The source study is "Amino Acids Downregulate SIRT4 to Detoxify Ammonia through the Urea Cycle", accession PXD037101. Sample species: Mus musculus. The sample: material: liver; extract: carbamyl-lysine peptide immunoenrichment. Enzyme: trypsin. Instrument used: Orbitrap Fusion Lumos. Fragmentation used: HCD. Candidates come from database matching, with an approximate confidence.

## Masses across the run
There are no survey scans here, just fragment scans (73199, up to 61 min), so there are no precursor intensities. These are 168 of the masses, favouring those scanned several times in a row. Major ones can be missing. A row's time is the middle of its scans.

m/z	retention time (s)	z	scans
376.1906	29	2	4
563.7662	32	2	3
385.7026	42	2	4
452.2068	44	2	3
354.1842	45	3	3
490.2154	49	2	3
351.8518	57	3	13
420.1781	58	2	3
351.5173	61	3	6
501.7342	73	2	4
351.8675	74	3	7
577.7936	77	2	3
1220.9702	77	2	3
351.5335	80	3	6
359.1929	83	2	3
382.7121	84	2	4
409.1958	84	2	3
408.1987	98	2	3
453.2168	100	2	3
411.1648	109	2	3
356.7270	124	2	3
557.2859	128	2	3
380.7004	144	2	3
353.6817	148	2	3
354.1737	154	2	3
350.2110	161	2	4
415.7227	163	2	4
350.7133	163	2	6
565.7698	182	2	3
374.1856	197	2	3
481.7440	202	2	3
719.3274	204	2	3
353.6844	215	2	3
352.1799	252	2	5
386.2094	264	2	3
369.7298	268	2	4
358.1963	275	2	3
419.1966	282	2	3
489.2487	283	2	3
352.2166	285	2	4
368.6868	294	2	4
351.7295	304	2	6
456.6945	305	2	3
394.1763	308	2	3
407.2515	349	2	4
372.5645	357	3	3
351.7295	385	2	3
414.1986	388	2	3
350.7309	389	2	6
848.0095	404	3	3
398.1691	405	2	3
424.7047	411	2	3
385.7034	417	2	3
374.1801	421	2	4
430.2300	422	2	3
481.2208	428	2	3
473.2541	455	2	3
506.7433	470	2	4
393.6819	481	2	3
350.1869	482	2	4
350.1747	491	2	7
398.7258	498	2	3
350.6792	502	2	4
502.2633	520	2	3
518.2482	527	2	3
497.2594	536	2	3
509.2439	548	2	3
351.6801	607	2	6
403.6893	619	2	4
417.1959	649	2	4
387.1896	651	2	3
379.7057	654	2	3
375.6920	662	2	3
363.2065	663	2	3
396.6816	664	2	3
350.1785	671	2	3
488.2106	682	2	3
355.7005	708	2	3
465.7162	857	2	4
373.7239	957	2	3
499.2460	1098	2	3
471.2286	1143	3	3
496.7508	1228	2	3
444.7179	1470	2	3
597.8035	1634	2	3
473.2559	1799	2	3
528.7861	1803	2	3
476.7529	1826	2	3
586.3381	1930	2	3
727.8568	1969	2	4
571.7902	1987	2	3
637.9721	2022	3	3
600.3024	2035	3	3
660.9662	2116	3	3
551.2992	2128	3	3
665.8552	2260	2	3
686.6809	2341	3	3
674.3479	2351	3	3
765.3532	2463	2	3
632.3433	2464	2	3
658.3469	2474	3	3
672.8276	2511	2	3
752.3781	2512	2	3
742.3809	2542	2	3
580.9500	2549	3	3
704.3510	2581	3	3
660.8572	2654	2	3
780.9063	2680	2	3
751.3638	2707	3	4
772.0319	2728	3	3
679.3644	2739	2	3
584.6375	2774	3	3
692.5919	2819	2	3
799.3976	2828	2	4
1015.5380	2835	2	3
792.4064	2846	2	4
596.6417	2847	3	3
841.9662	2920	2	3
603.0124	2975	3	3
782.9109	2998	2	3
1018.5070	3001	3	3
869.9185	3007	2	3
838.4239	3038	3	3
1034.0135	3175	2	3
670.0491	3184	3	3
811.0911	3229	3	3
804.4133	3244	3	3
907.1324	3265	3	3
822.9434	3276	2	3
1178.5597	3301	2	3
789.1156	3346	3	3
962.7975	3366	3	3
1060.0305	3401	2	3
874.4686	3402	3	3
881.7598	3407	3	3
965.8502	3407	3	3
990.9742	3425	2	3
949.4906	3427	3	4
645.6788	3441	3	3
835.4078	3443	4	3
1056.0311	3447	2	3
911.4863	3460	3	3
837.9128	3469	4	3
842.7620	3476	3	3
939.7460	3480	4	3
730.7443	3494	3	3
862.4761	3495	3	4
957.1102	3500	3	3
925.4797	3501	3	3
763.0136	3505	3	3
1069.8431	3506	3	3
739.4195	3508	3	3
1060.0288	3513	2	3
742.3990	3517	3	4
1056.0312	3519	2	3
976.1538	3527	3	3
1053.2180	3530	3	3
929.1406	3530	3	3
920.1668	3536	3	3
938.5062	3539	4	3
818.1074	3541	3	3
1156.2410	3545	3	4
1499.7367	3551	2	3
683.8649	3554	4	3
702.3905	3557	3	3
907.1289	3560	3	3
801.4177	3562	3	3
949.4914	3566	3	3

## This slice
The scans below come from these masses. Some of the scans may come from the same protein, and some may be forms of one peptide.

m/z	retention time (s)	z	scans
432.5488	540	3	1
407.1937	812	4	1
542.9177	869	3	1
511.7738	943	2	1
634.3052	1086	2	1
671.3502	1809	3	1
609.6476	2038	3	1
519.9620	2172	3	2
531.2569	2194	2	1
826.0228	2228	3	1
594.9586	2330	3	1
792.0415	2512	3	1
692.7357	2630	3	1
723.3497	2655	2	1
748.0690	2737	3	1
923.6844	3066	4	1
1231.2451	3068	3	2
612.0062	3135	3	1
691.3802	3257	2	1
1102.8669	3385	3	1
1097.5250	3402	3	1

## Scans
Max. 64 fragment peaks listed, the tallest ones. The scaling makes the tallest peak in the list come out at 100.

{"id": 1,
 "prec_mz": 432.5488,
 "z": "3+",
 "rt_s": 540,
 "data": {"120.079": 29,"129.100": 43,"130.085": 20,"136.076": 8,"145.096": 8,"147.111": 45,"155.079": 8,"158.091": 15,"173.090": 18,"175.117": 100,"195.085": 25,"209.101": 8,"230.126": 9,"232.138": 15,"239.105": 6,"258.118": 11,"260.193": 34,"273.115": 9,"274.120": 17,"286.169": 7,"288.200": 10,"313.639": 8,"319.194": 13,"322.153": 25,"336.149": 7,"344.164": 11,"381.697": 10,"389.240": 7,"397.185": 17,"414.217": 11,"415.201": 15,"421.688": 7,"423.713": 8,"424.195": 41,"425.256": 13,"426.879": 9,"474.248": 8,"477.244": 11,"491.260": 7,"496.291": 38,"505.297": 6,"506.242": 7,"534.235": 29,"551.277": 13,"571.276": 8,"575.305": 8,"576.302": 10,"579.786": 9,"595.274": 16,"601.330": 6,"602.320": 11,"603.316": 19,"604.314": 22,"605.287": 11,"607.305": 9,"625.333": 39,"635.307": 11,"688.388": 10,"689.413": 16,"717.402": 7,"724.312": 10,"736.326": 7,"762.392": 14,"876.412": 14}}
Best hit: HGPQNHEAHLR [99%]
Annotated peaks: 158.091 y1-NH3; 175.117 y1; 195.085 b2; 288.200 y2; 336.149 b6(2+); 381.697 y6(2+); 425.256 y3; 496.291 y4; 506.242 a5; 534.235 b5; 551.277 y9(2+); 571.276 y10-NH3(2+); 579.786 y10(2+); 625.333 y5; 762.392 y6

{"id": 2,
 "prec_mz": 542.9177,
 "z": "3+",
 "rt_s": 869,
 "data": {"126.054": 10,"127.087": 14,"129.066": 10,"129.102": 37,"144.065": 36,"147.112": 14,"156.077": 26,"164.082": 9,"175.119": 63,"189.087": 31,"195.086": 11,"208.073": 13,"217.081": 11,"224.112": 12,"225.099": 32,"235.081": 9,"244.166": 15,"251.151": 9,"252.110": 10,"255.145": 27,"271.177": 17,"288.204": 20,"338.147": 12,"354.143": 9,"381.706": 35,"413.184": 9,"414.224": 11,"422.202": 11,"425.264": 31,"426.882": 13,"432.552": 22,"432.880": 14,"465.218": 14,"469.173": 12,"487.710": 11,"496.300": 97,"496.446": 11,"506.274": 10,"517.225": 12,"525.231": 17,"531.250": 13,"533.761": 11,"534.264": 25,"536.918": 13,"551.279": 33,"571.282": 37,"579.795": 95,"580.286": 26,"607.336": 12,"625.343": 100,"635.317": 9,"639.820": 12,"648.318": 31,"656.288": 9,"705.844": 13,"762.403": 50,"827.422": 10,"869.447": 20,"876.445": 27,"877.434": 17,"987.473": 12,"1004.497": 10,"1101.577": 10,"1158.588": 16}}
Relative to scan 1, this peptide measures about 331.11 Da heavier. The peaks in common include scan 1's y2, y3, y4, y5, y6, y6(2+), y9(2+) and y10(2+).
Best hit: DTN(deam)HGPQNHEAHLR [99%]
Annotated peaks: 175.119 y1; 189.087 a2; 195.086 int(HG); 217.081 b2; 251.151 int(HL); 252.110 int(NH); 271.177 y2-NH3; 288.204 y2; 338.147 int(HEA); 354.143 int(TN(deam)H); 381.706 y6(2+); 425.264 y3; 432.552 y11(3+); 469.173 b4; 496.300 y4; 536.918 precursor-H2O(3+); 551.279 y9(2+); 571.282 y10-NH3(2+); 579.795 y10(2+); 607.336 y5-H2O; 625.343 y5; 639.820 y11-NH3(2+); 648.318 y11(2+); 705.844 y12(2+); 762.403 y6; 876.445 y7; 987.473 y8-NH3; 1004.497 y8; 1158.588 y10

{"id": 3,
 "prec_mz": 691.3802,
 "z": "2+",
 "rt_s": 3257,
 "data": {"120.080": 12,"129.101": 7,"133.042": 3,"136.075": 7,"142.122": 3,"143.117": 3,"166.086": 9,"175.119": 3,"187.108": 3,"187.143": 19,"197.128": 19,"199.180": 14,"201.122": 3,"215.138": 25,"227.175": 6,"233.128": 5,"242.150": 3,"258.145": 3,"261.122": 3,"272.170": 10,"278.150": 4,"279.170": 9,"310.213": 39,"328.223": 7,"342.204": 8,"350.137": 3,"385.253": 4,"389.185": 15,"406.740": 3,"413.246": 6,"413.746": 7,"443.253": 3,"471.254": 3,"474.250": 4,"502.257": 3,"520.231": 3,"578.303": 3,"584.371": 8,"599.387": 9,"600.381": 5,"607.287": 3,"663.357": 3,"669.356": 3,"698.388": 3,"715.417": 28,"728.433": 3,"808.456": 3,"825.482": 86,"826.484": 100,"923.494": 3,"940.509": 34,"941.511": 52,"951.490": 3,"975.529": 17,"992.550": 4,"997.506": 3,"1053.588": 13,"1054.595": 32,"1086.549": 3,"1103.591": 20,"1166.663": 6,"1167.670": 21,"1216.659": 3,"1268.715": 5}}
Best hit: KLTLQMPYQLF [99%]
Annotated peaks: 120.080 imm(F); 136.075 imm(Y); 166.086 y1; 279.170 y2; 406.740 b7(2+); 584.371 b5; 698.388 b6-NH3; 715.417 b6; 975.529 b8; 1103.591 b9; 1216.659 b10

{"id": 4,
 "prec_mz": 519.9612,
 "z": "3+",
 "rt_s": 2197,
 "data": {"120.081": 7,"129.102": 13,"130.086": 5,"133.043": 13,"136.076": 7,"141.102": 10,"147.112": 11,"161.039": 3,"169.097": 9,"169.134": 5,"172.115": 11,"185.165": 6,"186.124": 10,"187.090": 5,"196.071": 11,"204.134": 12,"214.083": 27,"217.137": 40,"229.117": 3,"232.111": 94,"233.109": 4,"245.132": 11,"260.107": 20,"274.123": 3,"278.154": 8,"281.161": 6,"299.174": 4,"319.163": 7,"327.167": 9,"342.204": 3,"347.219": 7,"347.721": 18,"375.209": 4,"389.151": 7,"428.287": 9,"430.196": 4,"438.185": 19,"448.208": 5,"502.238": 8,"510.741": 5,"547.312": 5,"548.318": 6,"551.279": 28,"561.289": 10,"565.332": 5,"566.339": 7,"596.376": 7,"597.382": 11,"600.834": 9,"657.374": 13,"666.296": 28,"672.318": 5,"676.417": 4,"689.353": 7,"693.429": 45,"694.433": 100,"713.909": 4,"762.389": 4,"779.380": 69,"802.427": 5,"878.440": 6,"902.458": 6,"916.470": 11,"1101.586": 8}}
Best hit: MLLVK(cam)NIQLEDGK [90%]
Annotated peaks: 129.102 y1-H2O; 130.086 y1-NH3; 147.112 y1; 186.124 y2-H2O; 204.134 y2; 217.137 a2; 245.132 b2; 319.163 y3; 430.196 y4-H2O; 448.208 y4; 561.289 y5; 600.834 y10(2+); 657.374 y11(2+); 672.318 y6-NH3; 689.353 y6; 713.909 y12(2+); 802.427 y7; 916.470 y8; 1101.586 y9

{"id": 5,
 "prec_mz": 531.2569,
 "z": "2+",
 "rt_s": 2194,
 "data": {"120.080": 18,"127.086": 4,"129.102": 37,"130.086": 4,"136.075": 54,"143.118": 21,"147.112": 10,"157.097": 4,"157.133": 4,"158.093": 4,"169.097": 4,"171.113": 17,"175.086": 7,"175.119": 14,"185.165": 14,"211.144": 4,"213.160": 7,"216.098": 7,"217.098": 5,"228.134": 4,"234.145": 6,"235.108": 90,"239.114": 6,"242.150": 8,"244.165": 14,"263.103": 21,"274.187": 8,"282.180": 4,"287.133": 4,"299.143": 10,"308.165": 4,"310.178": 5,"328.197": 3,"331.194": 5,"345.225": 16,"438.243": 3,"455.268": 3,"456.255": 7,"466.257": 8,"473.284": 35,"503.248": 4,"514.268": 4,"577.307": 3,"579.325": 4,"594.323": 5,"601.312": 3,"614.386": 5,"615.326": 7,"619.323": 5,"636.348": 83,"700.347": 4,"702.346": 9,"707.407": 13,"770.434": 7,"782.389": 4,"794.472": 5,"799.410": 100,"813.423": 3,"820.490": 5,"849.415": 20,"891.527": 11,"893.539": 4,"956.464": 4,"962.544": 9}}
Best hit: DFYYQGLR [99%]
Annotated peaks: 120.080 imm(F); 136.075 imm(Y); 143.118 int(GL-CO); 158.093 y1-NH3; 171.113 int(GL); 175.119 y1; 235.108 a2; 263.103 b2; 328.197 y3-NH3; 345.225 y3; 456.255 y4-NH3; 473.284 y4; 619.323 y5-NH3; 636.348 y5; 782.389 y6-NH3; 799.410 y6

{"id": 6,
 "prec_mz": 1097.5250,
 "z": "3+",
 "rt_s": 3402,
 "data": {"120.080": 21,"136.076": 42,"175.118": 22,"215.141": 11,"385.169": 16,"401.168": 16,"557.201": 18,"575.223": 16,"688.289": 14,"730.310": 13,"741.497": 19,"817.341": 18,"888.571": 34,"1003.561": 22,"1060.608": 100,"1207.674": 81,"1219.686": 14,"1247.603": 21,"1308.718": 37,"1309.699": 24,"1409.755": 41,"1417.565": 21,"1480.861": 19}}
Best hit: ELC(cam)DGLELENEDVYMATTFGDFIQLLVR [90%]
Annotated peaks: 120.080 imm(F); 136.076 imm(Y); 175.118 y1; 215.141 a2; 557.201 b5-H2O; 575.223 b5; 688.289 b6; 741.497 y6; 817.341 b7; 888.571 y7; 1060.608 y9; 1207.674 y10; 1308.718 y11; 1409.755 y12; 1417.565 b12

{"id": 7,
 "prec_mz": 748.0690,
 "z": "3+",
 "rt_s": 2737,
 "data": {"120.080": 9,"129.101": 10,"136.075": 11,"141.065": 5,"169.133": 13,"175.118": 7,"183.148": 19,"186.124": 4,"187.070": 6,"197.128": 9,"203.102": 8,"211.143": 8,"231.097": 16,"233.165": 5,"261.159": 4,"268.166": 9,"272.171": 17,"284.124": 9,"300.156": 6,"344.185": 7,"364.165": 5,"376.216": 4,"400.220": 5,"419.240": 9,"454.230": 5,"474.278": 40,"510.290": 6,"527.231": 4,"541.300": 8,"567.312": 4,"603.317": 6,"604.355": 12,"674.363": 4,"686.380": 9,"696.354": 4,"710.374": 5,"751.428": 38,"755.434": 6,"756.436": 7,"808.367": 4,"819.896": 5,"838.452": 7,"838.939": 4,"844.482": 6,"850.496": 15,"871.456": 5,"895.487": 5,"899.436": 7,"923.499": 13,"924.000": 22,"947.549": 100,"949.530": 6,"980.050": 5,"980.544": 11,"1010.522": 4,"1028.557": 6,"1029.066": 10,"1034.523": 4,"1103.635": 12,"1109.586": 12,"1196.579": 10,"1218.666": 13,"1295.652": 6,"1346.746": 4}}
Best hit: ADPLGLEAEKDGVPVFK(cam)FPR [90%]
Annotated peaks: 120.080 imm(F); 169.133 int(VP-CO); 175.118 y1; 183.148 int(PL-CO); 187.070 b2; 197.128 int(VP); 211.143 int(PL); 268.166 int(PLG); 272.171 y2; 284.124 b3; 300.156 int(GLE); 376.216 y5(2+); 400.220 int(KDGV); 419.240 y3; 454.230 b5; 474.278 y7(2+); 510.290 int(PLGLE); 567.312 b6; 604.355 y4; 696.354 b7; 751.428 y5; 838.452 y14(2+); 850.496 y6; 923.499 y16(2+); 924.000 y16(2+)+i; 947.549 y7; 980.050 y17(2+); 980.544 y17(2+)+i; 1028.557 y18(2+); 1029.066 y18(2+)+i; 1034.523 b19(2+); 1103.635 y9; 1196.579 b12; 1218.666 y10; 1295.652 b13; 1346.746 y11

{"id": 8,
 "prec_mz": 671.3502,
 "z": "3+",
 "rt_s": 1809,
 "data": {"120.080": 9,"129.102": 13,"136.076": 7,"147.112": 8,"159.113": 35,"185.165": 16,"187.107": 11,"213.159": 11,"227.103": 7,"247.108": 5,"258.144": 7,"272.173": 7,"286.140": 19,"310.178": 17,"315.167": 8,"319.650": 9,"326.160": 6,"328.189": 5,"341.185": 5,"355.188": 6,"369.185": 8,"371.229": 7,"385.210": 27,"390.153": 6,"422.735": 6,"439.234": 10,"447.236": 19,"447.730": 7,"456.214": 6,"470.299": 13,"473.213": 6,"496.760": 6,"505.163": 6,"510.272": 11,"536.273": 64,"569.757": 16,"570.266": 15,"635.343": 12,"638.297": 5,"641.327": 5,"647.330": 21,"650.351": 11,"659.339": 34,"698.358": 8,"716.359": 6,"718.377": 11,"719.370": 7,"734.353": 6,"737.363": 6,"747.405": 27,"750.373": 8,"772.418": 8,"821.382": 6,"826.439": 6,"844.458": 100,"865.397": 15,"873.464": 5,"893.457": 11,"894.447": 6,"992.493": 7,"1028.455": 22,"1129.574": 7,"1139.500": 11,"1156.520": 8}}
Best hit: KEGH(cam)EVVGVFTIPDKDGK [40%]; or K(cam)EGHEVVGVFTIPDKDGK [20%]; or KEGHE(cam)VVGVFTIPDKDGK [5%]
Annotated peaks (top candidate): 120.080 imm(F); 129.102 y1-H2O; 147.112 y1; 187.107 y2-NH3; 258.144 b2; 315.167 b3; 319.650 b5(2+); 369.185 b6(2+); 447.236 b8(2+); 496.760 b9(2+); 638.297 b5; 641.327 y6-H2O; 659.339 y6; 737.363 b6; 772.418 y7; 873.464 y8; 893.457 b8

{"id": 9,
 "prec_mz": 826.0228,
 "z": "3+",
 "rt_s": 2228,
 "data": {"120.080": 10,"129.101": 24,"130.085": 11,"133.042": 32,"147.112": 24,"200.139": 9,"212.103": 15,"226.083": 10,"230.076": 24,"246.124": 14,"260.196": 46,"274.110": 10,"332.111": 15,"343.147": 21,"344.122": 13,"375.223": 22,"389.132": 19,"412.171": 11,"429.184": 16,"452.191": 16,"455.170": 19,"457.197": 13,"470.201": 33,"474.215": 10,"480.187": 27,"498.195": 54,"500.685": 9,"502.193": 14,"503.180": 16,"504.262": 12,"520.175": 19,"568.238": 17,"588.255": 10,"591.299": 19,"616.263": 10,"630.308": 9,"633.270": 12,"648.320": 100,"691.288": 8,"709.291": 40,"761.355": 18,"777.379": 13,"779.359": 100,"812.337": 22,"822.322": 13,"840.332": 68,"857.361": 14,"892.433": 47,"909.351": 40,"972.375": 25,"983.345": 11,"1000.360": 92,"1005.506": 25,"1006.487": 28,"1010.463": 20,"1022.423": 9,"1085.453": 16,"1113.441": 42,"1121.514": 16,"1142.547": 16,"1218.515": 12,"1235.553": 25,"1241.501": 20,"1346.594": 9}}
Best hit: DGTSHPNMC(cam)LQNDNLMGSEDLK [99%]
Annotated peaks: 129.101 y1-H2O; 130.085 y1-NH3; 133.042 imm(C(cam)); 147.112 y1; 212.103 int(PN); 230.076 int(ND); 260.196 y2; 332.111 int(SED); 344.122 int(NDN); 375.223 y3; 389.132 int(GSED); 470.201 a5; 480.187 b5-H2O; 498.195 b5; 500.685 b9(2+); 504.262 y4; 591.299 y5; 630.308 y6-H2O; 648.320 y6; 709.291 b7; 761.355 y7-H2O; 779.359 y7; 812.337 a8; 822.322 b8-H2O; 840.332 b8; 892.433 y8; 983.345 b9-NH3; 1000.360 b9; 1006.487 y9; 1085.453 a10; 1113.441 b10; 1121.514 y10; 1218.515 y11-NH3; 1235.553 y11; 1241.501 b11; 1346.594 y12-NH3

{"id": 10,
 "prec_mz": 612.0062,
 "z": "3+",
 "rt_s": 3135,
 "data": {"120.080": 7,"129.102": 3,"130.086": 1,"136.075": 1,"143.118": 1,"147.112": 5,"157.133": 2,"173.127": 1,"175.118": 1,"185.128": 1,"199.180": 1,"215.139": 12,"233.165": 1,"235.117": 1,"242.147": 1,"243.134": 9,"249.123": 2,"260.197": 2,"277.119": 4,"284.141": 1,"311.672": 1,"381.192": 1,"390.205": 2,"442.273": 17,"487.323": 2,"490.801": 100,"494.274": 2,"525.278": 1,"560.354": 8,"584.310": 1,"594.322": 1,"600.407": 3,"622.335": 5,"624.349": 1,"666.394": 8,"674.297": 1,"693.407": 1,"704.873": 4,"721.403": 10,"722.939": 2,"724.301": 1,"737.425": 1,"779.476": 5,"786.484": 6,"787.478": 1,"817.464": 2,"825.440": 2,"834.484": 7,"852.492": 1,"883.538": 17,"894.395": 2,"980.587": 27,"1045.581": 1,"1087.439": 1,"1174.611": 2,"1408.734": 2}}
Best hit: LAGALPHEDLPFWLVR [90%]
Annotated peaks: 120.080 imm(F); 157.133 a2; 175.118 y1; 185.128 b2; 242.147 b3; 622.335 b12-H2O(2+); 704.873 y11(2+); 817.464 y6; 825.440 y14(2+); 1045.581 y8; 1174.611 y9; 1408.734 y11

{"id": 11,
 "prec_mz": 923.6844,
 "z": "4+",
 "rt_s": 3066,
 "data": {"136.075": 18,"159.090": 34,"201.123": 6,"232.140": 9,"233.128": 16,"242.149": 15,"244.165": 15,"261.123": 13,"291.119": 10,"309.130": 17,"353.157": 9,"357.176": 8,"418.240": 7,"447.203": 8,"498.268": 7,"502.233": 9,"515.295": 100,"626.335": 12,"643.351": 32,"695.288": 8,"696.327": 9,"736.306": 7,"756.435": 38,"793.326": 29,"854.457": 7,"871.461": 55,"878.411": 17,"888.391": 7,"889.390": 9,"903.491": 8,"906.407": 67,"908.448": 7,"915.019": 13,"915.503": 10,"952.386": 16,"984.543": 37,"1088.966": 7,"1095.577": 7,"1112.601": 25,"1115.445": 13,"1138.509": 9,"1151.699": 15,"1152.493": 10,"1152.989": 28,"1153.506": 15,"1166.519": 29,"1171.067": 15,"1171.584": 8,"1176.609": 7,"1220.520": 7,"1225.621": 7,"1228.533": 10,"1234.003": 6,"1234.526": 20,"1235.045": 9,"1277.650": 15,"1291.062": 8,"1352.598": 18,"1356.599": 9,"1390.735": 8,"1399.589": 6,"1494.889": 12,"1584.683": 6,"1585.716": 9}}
Best hit: HGNPNSEGLPYWPVMDHDEQYLQLDIQPSVGR [99%]
Annotated peaks: 136.075 imm(Y); 159.090 imm(W); 232.140 y2; 233.128 int(PY-CO); 242.149 int(LQ); 261.123 int(PY); 291.119 b3-H2O; 309.130 b3; 357.176 int(QLD); 418.240 y4; 447.203 int(PYW); 498.268 y5-NH3; 502.233 b10(2+); 515.295 y5; 643.351 y6; 736.306 b7; 756.435 y7; 793.326 b8; 871.461 y8; 878.411 a9; 888.391 b9-H2O; 906.407 b9; 984.543 y9; 1095.577 y10-NH3; 1112.601 y10; 1152.493 b20(2+); 1166.519 b11; 1352.598 b12

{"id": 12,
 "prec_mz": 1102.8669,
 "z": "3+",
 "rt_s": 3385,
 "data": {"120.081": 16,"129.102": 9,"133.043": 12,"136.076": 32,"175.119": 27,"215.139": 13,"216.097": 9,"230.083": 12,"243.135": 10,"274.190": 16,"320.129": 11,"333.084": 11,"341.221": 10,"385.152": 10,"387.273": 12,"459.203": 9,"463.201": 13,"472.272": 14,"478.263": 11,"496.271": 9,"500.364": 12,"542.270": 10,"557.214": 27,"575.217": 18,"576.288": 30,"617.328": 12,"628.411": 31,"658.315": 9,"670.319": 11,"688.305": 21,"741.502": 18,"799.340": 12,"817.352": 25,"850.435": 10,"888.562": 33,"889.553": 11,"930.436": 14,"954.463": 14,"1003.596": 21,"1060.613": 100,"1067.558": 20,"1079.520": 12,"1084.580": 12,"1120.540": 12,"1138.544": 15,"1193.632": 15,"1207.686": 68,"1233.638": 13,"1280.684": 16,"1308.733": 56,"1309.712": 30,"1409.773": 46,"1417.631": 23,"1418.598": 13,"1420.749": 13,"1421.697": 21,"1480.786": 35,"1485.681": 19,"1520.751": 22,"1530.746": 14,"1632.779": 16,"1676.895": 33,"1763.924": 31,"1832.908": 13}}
Relative to scan 6, this peptide measures about 16.03 Da heavier. Recurring here: scan 6's b7, y1, y6, y7, y9, y10, y11 and y12.
Best hit: ELC(cam)DGLELENEDVYM(ox)ATTFGDFIQLLVR [90%]
Annotated peaks: 120.081 imm(F); 133.043 imm(C(cam)); 136.076 imm(Y); 175.119 y1; 215.139 a2; 243.135 b2; 274.190 y2; 320.129 int(M(ox)AT); 333.084 int(C(cam)DG); 385.152 b3-H2O; 387.273 y3; 500.364 y4; 575.217 b5; 628.411 y5; 688.305 b6; 741.502 y6; 799.340 b7-H2O; 817.352 b7; 888.562 y7; 930.436 b8; 1003.596 y8; 1060.613 y9; 1207.686 y10; 1308.733 y11; 1409.773 y12

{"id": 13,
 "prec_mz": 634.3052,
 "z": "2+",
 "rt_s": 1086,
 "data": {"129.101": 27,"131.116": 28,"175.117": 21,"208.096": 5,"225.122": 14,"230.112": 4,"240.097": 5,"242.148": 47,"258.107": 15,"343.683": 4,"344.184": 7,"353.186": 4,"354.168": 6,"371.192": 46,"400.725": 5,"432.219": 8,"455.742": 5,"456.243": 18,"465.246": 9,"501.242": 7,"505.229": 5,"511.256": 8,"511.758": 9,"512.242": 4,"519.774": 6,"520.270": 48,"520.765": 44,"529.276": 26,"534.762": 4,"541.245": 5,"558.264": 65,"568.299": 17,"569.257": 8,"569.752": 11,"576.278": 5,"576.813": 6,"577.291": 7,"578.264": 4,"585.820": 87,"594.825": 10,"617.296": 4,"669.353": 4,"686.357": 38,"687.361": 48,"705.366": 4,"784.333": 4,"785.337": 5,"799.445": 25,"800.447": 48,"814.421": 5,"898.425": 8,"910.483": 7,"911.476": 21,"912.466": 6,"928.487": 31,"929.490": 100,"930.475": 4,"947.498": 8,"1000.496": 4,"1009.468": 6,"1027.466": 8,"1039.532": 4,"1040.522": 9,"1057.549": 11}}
Best hit: IQELKGS(ph)QER [98%]
Annotated peaks: 175.117 y1; 225.122 b2-NH3; 242.148 b2; 343.683 y6-H3PO4(2+); 354.168 b3-NH3; 371.192 b3; 432.219 y3; 501.242 y4-H3PO4; 558.264 y5-H3PO4; 686.357 y6-H3PO4; 784.333 y6; 799.445 y7-H3PO4; 928.487 y8-H3PO4

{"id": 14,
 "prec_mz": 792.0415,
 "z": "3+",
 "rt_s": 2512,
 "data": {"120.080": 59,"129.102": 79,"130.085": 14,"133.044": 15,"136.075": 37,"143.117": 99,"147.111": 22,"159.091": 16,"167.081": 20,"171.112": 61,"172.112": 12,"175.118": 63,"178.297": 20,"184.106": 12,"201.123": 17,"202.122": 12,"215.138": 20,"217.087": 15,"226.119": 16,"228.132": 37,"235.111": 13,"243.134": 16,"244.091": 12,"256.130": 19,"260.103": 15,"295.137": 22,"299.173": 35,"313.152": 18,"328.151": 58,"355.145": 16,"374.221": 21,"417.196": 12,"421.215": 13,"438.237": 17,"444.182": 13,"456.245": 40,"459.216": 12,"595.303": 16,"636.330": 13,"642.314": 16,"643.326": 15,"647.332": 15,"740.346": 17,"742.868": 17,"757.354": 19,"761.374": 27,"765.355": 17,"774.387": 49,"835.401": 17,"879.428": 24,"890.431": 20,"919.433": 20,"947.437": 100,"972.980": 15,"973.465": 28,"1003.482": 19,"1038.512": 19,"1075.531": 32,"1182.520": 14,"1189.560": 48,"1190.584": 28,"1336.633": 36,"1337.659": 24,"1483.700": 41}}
Best hit: AVQMGMSSVFFNKGENC(cam)IAAGR [99%]
Annotated peaks: 120.080 imm(F); 133.044 imm(C(cam)); 143.117 a2; 171.112 b2; 175.118 y1; 228.132 int(VQ); 244.091 int(EN); 299.173 b3; 374.221 y4; 647.332 y6; 742.868 b14(2+); 761.374 y7; 835.401 y15(2+); 890.431 y8; 947.437 y9; 1075.531 y10; 1189.560 y11; 1336.633 y12; 1483.700 y13

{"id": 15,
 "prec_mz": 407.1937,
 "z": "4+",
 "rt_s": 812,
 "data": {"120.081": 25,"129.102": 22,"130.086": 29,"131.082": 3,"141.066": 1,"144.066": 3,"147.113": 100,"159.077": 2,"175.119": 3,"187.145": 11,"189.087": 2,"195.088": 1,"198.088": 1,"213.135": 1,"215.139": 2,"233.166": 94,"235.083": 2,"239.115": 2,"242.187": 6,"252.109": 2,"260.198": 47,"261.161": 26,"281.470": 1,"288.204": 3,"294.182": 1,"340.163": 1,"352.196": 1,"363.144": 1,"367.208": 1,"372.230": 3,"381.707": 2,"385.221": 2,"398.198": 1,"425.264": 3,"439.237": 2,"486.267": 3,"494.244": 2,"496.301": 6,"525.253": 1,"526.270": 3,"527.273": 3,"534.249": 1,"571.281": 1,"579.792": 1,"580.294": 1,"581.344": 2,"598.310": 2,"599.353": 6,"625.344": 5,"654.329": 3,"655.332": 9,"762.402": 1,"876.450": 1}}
Against scan 2, this peptide measures about 0.99 Da lighter. Shared peaks include that scan's y2, y3, y4, y5, y6, y6(2+), y7 and y10(2+).
Best hit: DTNHGPQNHEAHLR [90%]
Annotated peaks: 175.119 y1; 189.087 a2; 213.135 y3(2+); 288.204 y2; 381.707 y6(2+); 425.264 y3; 494.244 y8-NH3(2+); 496.301 y4; 571.281 y10-NH3(2+); 579.792 y10(2+); 580.294 y10(2+)+i; 625.344 y5; 762.402 y6; 876.450 y7

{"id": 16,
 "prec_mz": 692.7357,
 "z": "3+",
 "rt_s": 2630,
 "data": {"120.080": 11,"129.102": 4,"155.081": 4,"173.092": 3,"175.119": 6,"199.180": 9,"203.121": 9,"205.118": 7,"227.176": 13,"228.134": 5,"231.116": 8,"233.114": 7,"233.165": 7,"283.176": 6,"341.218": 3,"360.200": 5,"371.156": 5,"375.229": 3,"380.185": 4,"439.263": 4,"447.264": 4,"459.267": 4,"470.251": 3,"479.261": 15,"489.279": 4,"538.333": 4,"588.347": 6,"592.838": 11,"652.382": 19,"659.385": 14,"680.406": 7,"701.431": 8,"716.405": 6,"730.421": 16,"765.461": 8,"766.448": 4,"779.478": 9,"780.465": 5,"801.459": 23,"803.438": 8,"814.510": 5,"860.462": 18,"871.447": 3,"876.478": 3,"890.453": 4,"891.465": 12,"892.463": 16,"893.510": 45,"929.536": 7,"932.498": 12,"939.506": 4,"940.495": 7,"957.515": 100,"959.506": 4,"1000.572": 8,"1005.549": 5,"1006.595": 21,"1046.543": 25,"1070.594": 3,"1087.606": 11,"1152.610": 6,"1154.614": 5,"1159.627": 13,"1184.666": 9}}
Best hit: AGIPK(cam)GVVNILPGSGSLVGQR [60%]; or (cam)-AGIPKGVVNILPGSGSLVGQR [10%]
Annotated peaks (top candidate): 155.081 int(PG); 175.119 y1; 199.180 int(IL-CO); 227.176 int(IL); 228.134 int(NI); 283.176 int(PK(cam)); 341.218 int(NIL); 360.200 y3; 447.264 b9(2+); 459.267 y4; 470.251 y10-H2O(2+); 479.261 y10(2+); 538.333 int(PK(cam)GVV); 652.382 int(PK(cam)GVVN); 659.385 y6; 680.406 b7; 716.405 y7; 779.478 b8; 803.438 y8; 860.462 y9; 893.510 b9; 939.506 y10-H2O; 940.495 y10-NH3; 957.515 y10; 1006.595 b10; 1070.594 y11

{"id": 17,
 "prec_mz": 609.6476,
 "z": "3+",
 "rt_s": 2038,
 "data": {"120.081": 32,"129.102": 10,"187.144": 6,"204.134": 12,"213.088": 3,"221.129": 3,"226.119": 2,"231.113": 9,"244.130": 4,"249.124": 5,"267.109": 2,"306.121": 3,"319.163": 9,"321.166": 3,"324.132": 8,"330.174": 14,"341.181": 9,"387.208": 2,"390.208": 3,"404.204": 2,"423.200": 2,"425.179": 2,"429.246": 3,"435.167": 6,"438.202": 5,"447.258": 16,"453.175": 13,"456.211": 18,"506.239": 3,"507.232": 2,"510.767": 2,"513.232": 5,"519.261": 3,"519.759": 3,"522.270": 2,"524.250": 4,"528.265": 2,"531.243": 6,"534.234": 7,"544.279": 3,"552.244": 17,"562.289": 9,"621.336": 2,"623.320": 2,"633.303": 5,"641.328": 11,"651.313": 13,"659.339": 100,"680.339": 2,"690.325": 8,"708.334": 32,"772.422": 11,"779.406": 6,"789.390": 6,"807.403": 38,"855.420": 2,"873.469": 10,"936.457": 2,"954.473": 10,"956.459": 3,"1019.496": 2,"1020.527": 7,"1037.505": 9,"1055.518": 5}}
Best hit: EGHEVVGVFTIPDKDGK [99%]
Annotated peaks: 120.081 imm(F); 129.102 y1-H2O; 204.134 y2; 213.088 int(PD); 221.129 int(FT-CO); 231.113 int(FT-H2O); 244.130 int(DK); 249.124 int(FT); 267.109 int(HE); 306.121 b3-H2O; 319.163 y3; 321.166 y6-H2O(2+); 324.132 b3; 330.174 y6(2+); 341.181 int(PDK); 404.204 b8(2+); 423.200 int(GHEV); 425.179 a4; 429.246 y4-H2O; 435.167 b4-H2O; 447.258 y4; 453.175 b4; 456.211 int(PDKD); 513.232 int(PDKDG); 519.261 b10-H2O(2+); 519.759 b10-H2O(2+)+i; 524.250 a5; 528.265 b10(2+); 534.234 b5-H2O; 544.279 y5-H2O; 552.244 b5; 562.289 y5; 623.320 a6; 633.303 b6-H2O; 641.328 y6-H2O; 651.313 b6; 659.339 y6; 680.339 a7; 690.325 b7-H2O; 708.334 b7; 772.422 y7; 779.406 a8; 789.390 b8-H2O; 807.403 b8; 873.469 y8; 936.457 b9-H2O; 954.473 b9; 1037.505 b10-H2O; 1055.518 b10

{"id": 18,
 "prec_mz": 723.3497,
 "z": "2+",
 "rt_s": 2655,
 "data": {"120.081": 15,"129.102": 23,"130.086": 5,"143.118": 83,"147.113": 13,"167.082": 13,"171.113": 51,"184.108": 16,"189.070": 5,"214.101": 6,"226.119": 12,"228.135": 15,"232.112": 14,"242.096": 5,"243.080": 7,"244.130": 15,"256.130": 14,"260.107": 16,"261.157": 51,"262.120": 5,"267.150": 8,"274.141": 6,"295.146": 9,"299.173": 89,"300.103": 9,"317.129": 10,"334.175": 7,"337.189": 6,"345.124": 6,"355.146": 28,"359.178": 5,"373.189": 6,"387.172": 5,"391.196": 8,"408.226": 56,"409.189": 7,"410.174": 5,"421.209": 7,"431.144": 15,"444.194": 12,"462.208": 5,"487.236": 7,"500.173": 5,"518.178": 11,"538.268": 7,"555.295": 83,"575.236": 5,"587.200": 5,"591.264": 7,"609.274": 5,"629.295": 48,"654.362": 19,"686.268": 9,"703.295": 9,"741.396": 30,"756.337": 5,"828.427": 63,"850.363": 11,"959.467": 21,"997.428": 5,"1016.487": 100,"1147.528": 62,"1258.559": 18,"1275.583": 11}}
Against scan 14, this peptide measures about 928.42 Da lighter. Shared peaks include that scan's b2 and b3. Shifted by that mass: that scan's y10 to 147.113 (y1 here), y12 to 408.226 (y3 here), y13 to 555.295 (y4 here).
Best hit: AVQMGMSSVFFNK [99%]
Annotated peaks: 120.081 imm(F); 129.102 y1-H2O; 130.086 y1-NH3; 143.118 a2; 147.113 y1; 171.113 b2; 189.070 int(MG); 228.135 int(VQ); 232.112 int(QM-CO); 244.130 y2-NH3; 256.130 int(SSV-H2O); 260.107 int(QM); 261.157 y2; 262.120 int(FN); 267.150 int(FF-CO); 274.141 int(SSV); 295.146 int(FF); 299.173 b3; 317.129 int(QMG); 334.175 int(SVF); 359.178 int(VQM); 391.196 y3-NH3; 408.226 y3; 409.189 int(FFN); 421.209 int(SSVF); 487.236 b5; 538.268 y4-NH3; 555.295 y4; 629.295 y11-H2O(2+); 654.362 y5; 741.396 y6; 828.427 y7; 959.467 y8; 1016.487 y9; 1147.528 y10; 1258.559 y11-NH3; 1275.583 y11

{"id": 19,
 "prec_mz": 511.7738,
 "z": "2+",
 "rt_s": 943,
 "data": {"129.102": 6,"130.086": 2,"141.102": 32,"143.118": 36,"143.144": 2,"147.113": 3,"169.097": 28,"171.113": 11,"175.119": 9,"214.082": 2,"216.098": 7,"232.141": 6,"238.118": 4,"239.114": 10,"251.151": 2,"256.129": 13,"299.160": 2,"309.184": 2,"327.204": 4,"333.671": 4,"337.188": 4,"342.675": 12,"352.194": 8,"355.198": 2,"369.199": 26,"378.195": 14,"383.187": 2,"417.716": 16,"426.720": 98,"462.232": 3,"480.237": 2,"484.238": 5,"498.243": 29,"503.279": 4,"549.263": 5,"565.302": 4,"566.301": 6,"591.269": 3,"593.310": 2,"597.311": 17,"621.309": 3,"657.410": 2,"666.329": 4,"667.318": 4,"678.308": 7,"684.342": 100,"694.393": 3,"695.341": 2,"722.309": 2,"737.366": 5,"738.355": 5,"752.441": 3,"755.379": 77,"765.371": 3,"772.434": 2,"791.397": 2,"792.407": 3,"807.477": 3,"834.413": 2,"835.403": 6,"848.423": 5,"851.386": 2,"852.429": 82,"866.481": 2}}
Best hit: AVPASVEHGR [99%]
Annotated peaks: 141.102 int(PA-CO); 143.118 a2; 169.097 int(PA); 171.113 b2; 175.119 y1; 232.141 y2; 238.118 int(PAS-H2O); 256.129 int(PAS); 299.160 y5(2+); 333.671 y6-H2O(2+); 342.675 y6(2+); 355.198 int(VPAS); 369.199 y3; 378.195 y7(2+); 417.716 y8-H2O(2+); 426.720 y8(2+); 480.237 y4-H2O; 484.238 int(PASVE); 498.243 y4; 597.311 y5; 666.329 y6-H2O; 667.318 y6-NH3; 684.342 y6; 737.366 y7-H2O; 738.355 y7-NH3; 755.379 y7; 835.403 y8-NH3; 848.423 b9; 852.429 y8

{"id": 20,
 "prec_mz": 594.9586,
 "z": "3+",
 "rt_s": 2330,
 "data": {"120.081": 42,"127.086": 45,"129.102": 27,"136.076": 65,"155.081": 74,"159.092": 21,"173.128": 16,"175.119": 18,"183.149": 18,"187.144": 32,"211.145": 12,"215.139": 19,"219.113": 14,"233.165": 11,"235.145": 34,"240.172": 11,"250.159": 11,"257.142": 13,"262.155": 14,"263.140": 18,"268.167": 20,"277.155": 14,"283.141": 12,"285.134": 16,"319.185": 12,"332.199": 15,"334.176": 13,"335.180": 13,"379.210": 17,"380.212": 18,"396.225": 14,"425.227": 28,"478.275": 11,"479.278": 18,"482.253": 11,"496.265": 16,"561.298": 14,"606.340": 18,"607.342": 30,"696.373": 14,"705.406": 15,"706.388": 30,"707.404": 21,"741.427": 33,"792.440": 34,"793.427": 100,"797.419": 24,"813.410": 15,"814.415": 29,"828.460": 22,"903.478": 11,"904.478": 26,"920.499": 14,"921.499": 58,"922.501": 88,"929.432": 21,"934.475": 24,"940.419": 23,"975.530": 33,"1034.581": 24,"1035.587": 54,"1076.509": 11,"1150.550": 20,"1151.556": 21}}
Best hit: HFGYKPLFSWEESR [90%]
Annotated peaks: 120.081 imm(F); 136.076 imm(Y); 159.092 imm(W); 175.119 y1; 257.142 a2; 262.155 y2; 285.134 b2; 940.419 y7; 1150.550 y9; 1151.556 y9+i

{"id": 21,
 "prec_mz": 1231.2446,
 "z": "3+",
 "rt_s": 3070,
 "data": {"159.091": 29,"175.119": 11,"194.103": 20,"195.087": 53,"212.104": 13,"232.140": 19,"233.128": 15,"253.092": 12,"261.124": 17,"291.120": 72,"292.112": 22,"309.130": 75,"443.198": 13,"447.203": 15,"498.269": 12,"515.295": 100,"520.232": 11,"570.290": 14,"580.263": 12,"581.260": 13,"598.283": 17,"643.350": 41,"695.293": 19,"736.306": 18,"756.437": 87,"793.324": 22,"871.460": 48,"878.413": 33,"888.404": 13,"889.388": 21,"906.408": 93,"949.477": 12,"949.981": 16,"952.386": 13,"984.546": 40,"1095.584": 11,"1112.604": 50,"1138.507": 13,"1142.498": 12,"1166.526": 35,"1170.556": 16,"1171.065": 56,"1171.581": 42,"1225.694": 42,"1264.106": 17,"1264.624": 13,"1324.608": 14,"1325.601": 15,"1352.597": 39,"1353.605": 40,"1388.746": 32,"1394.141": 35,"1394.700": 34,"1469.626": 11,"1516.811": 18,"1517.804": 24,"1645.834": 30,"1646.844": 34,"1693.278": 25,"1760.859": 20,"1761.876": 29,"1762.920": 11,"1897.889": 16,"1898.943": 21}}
The same neutral mass as scan 11, in a different charge state and at about the same time. The peaks in common include scan 11's b12, y2, y5, y6, y7, y8, y9 and y10.
Best hit: HGNPNSEGLPYWPVMDHDEQYLQLDIQPSVGR [99%]
Annotated peaks: 159.091 imm(W); 175.119 y1; 195.087 b2; 212.104 int(NP); 232.140 y2; 233.128 int(PY-CO); 253.092 int(DH); 261.124 int(PY); 291.120 b3-H2O; 309.130 b3; 443.198 int(PVMD); 447.203 int(PYW); 498.269 y5-NH3; 515.295 y5; 520.232 b5; 598.283 int(PNSEGL); 643.350 y6; 736.306 b7; 756.437 y7; 793.324 b8; 871.460 y8; 878.413 a9; 888.404 b9-H2O; 889.388 b9-NH3; 906.408 b9; 949.477 y16(2+); 949.981 y16(2+)+i; 984.546 y9; 1095.584 y10-NH3; 1112.604 y10; 1166.526 b11; 1170.556 y20(2+); 1225.694 y11; 1324.608 a12; 1325.601 a12+i; 1352.597 b12; 1353.605 b12+i; 1388.746 y12; 1516.811 y13; 1517.804 y13+i; 1645.834 y14; 1646.844 y14+i; 1760.859 y15; 1761.876 y15+i

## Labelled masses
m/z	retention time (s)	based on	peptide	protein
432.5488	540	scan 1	HGPQNHEAHLR	Aldh1l1
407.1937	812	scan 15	DTNHGPQNHEAHLR	Aldh1l1
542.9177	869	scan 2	DTN(deam)HGPQNHEAHLR	Aldh1l1
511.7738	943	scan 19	AVPASVEHGR	Hsd3b7
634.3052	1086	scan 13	IQELKGS(ph)QER	Ces2e
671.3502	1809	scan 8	KEGH(cam)EVVGVFTIPDKDGK (only a guess)	Aldh1l1, if the peptide is right
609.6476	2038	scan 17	EGHEVVGVFTIPDKDGK	Aldh1l1
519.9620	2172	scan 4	MLLVK(cam)NIQLEDGK	Aldh1l1
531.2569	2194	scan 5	DFYYQGLR	Hsd3b7
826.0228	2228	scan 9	DGTSHPNMC(cam)LQNDNLMGSEDLK	Ces2e
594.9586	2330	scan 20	HFGYKPLFSWEESR	Hsd3b7
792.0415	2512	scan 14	AVQMGMSSVFFNKGENC(cam)IAAGR	Aldh1l1
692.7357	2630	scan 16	AGIPK(cam)GVVNILPGSGSLVGQR (uncertain)	Aldh1l1, if the peptide is right
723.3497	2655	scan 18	AVQMGMSSVFFNK	Aldh1l1
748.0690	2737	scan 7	ADPLGLEAEKDGVPVFK(cam)FPR	Aldh1l1
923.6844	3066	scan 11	HGNPNSEGLPYWPVMDHDEQYLQLDIQPSVGR	Ces2e
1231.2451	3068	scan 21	HGNPNSEGLPYWPVMDHDEQYLQLDIQPSVGR	Ces2e
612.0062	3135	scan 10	LAGALPHEDLPFWLVR	Lmf2
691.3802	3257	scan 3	KLTLQMPYQLF	Aldh1l1
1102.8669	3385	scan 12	ELC(cam)DGLELENEDVYM(ox)ATTFGDFIQLLVR	Aldh1l1
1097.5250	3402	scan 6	ELC(cam)DGLELENEDVYMATTFGDFIQLLVR	Aldh1l1

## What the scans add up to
- Scans 1, 2, 3, 4, 6, 7, 12, 14, 15, 17 and 18: 9 peptides of Cytosolic 10-formyltetrahydrofolate dehydrogenase (Aldh1l1, Q8R0Y6). These scans cover residues 22-58, 286-298, 366-393, 415-425, 691-712 and 743-756 of its 902 residues. Scans 8 and 16 may belong here too.
- Scans 5, 19 and 20: 3 peptides of 3 beta-hydroxysteroid dehydrogenase type 7 (Hsd3b7, Q9EQC1). These scans cover residues 204-211, 219-228 and 341-354 of its 369 residues.
- Scans 9, 11, 13 and 21: 3 peptides of Pyrethroid hydrolase Ces2e (Ces2e, Q8BK48). These scans cover residues 87-108, 497-528 and 546-555 of its 559 residues.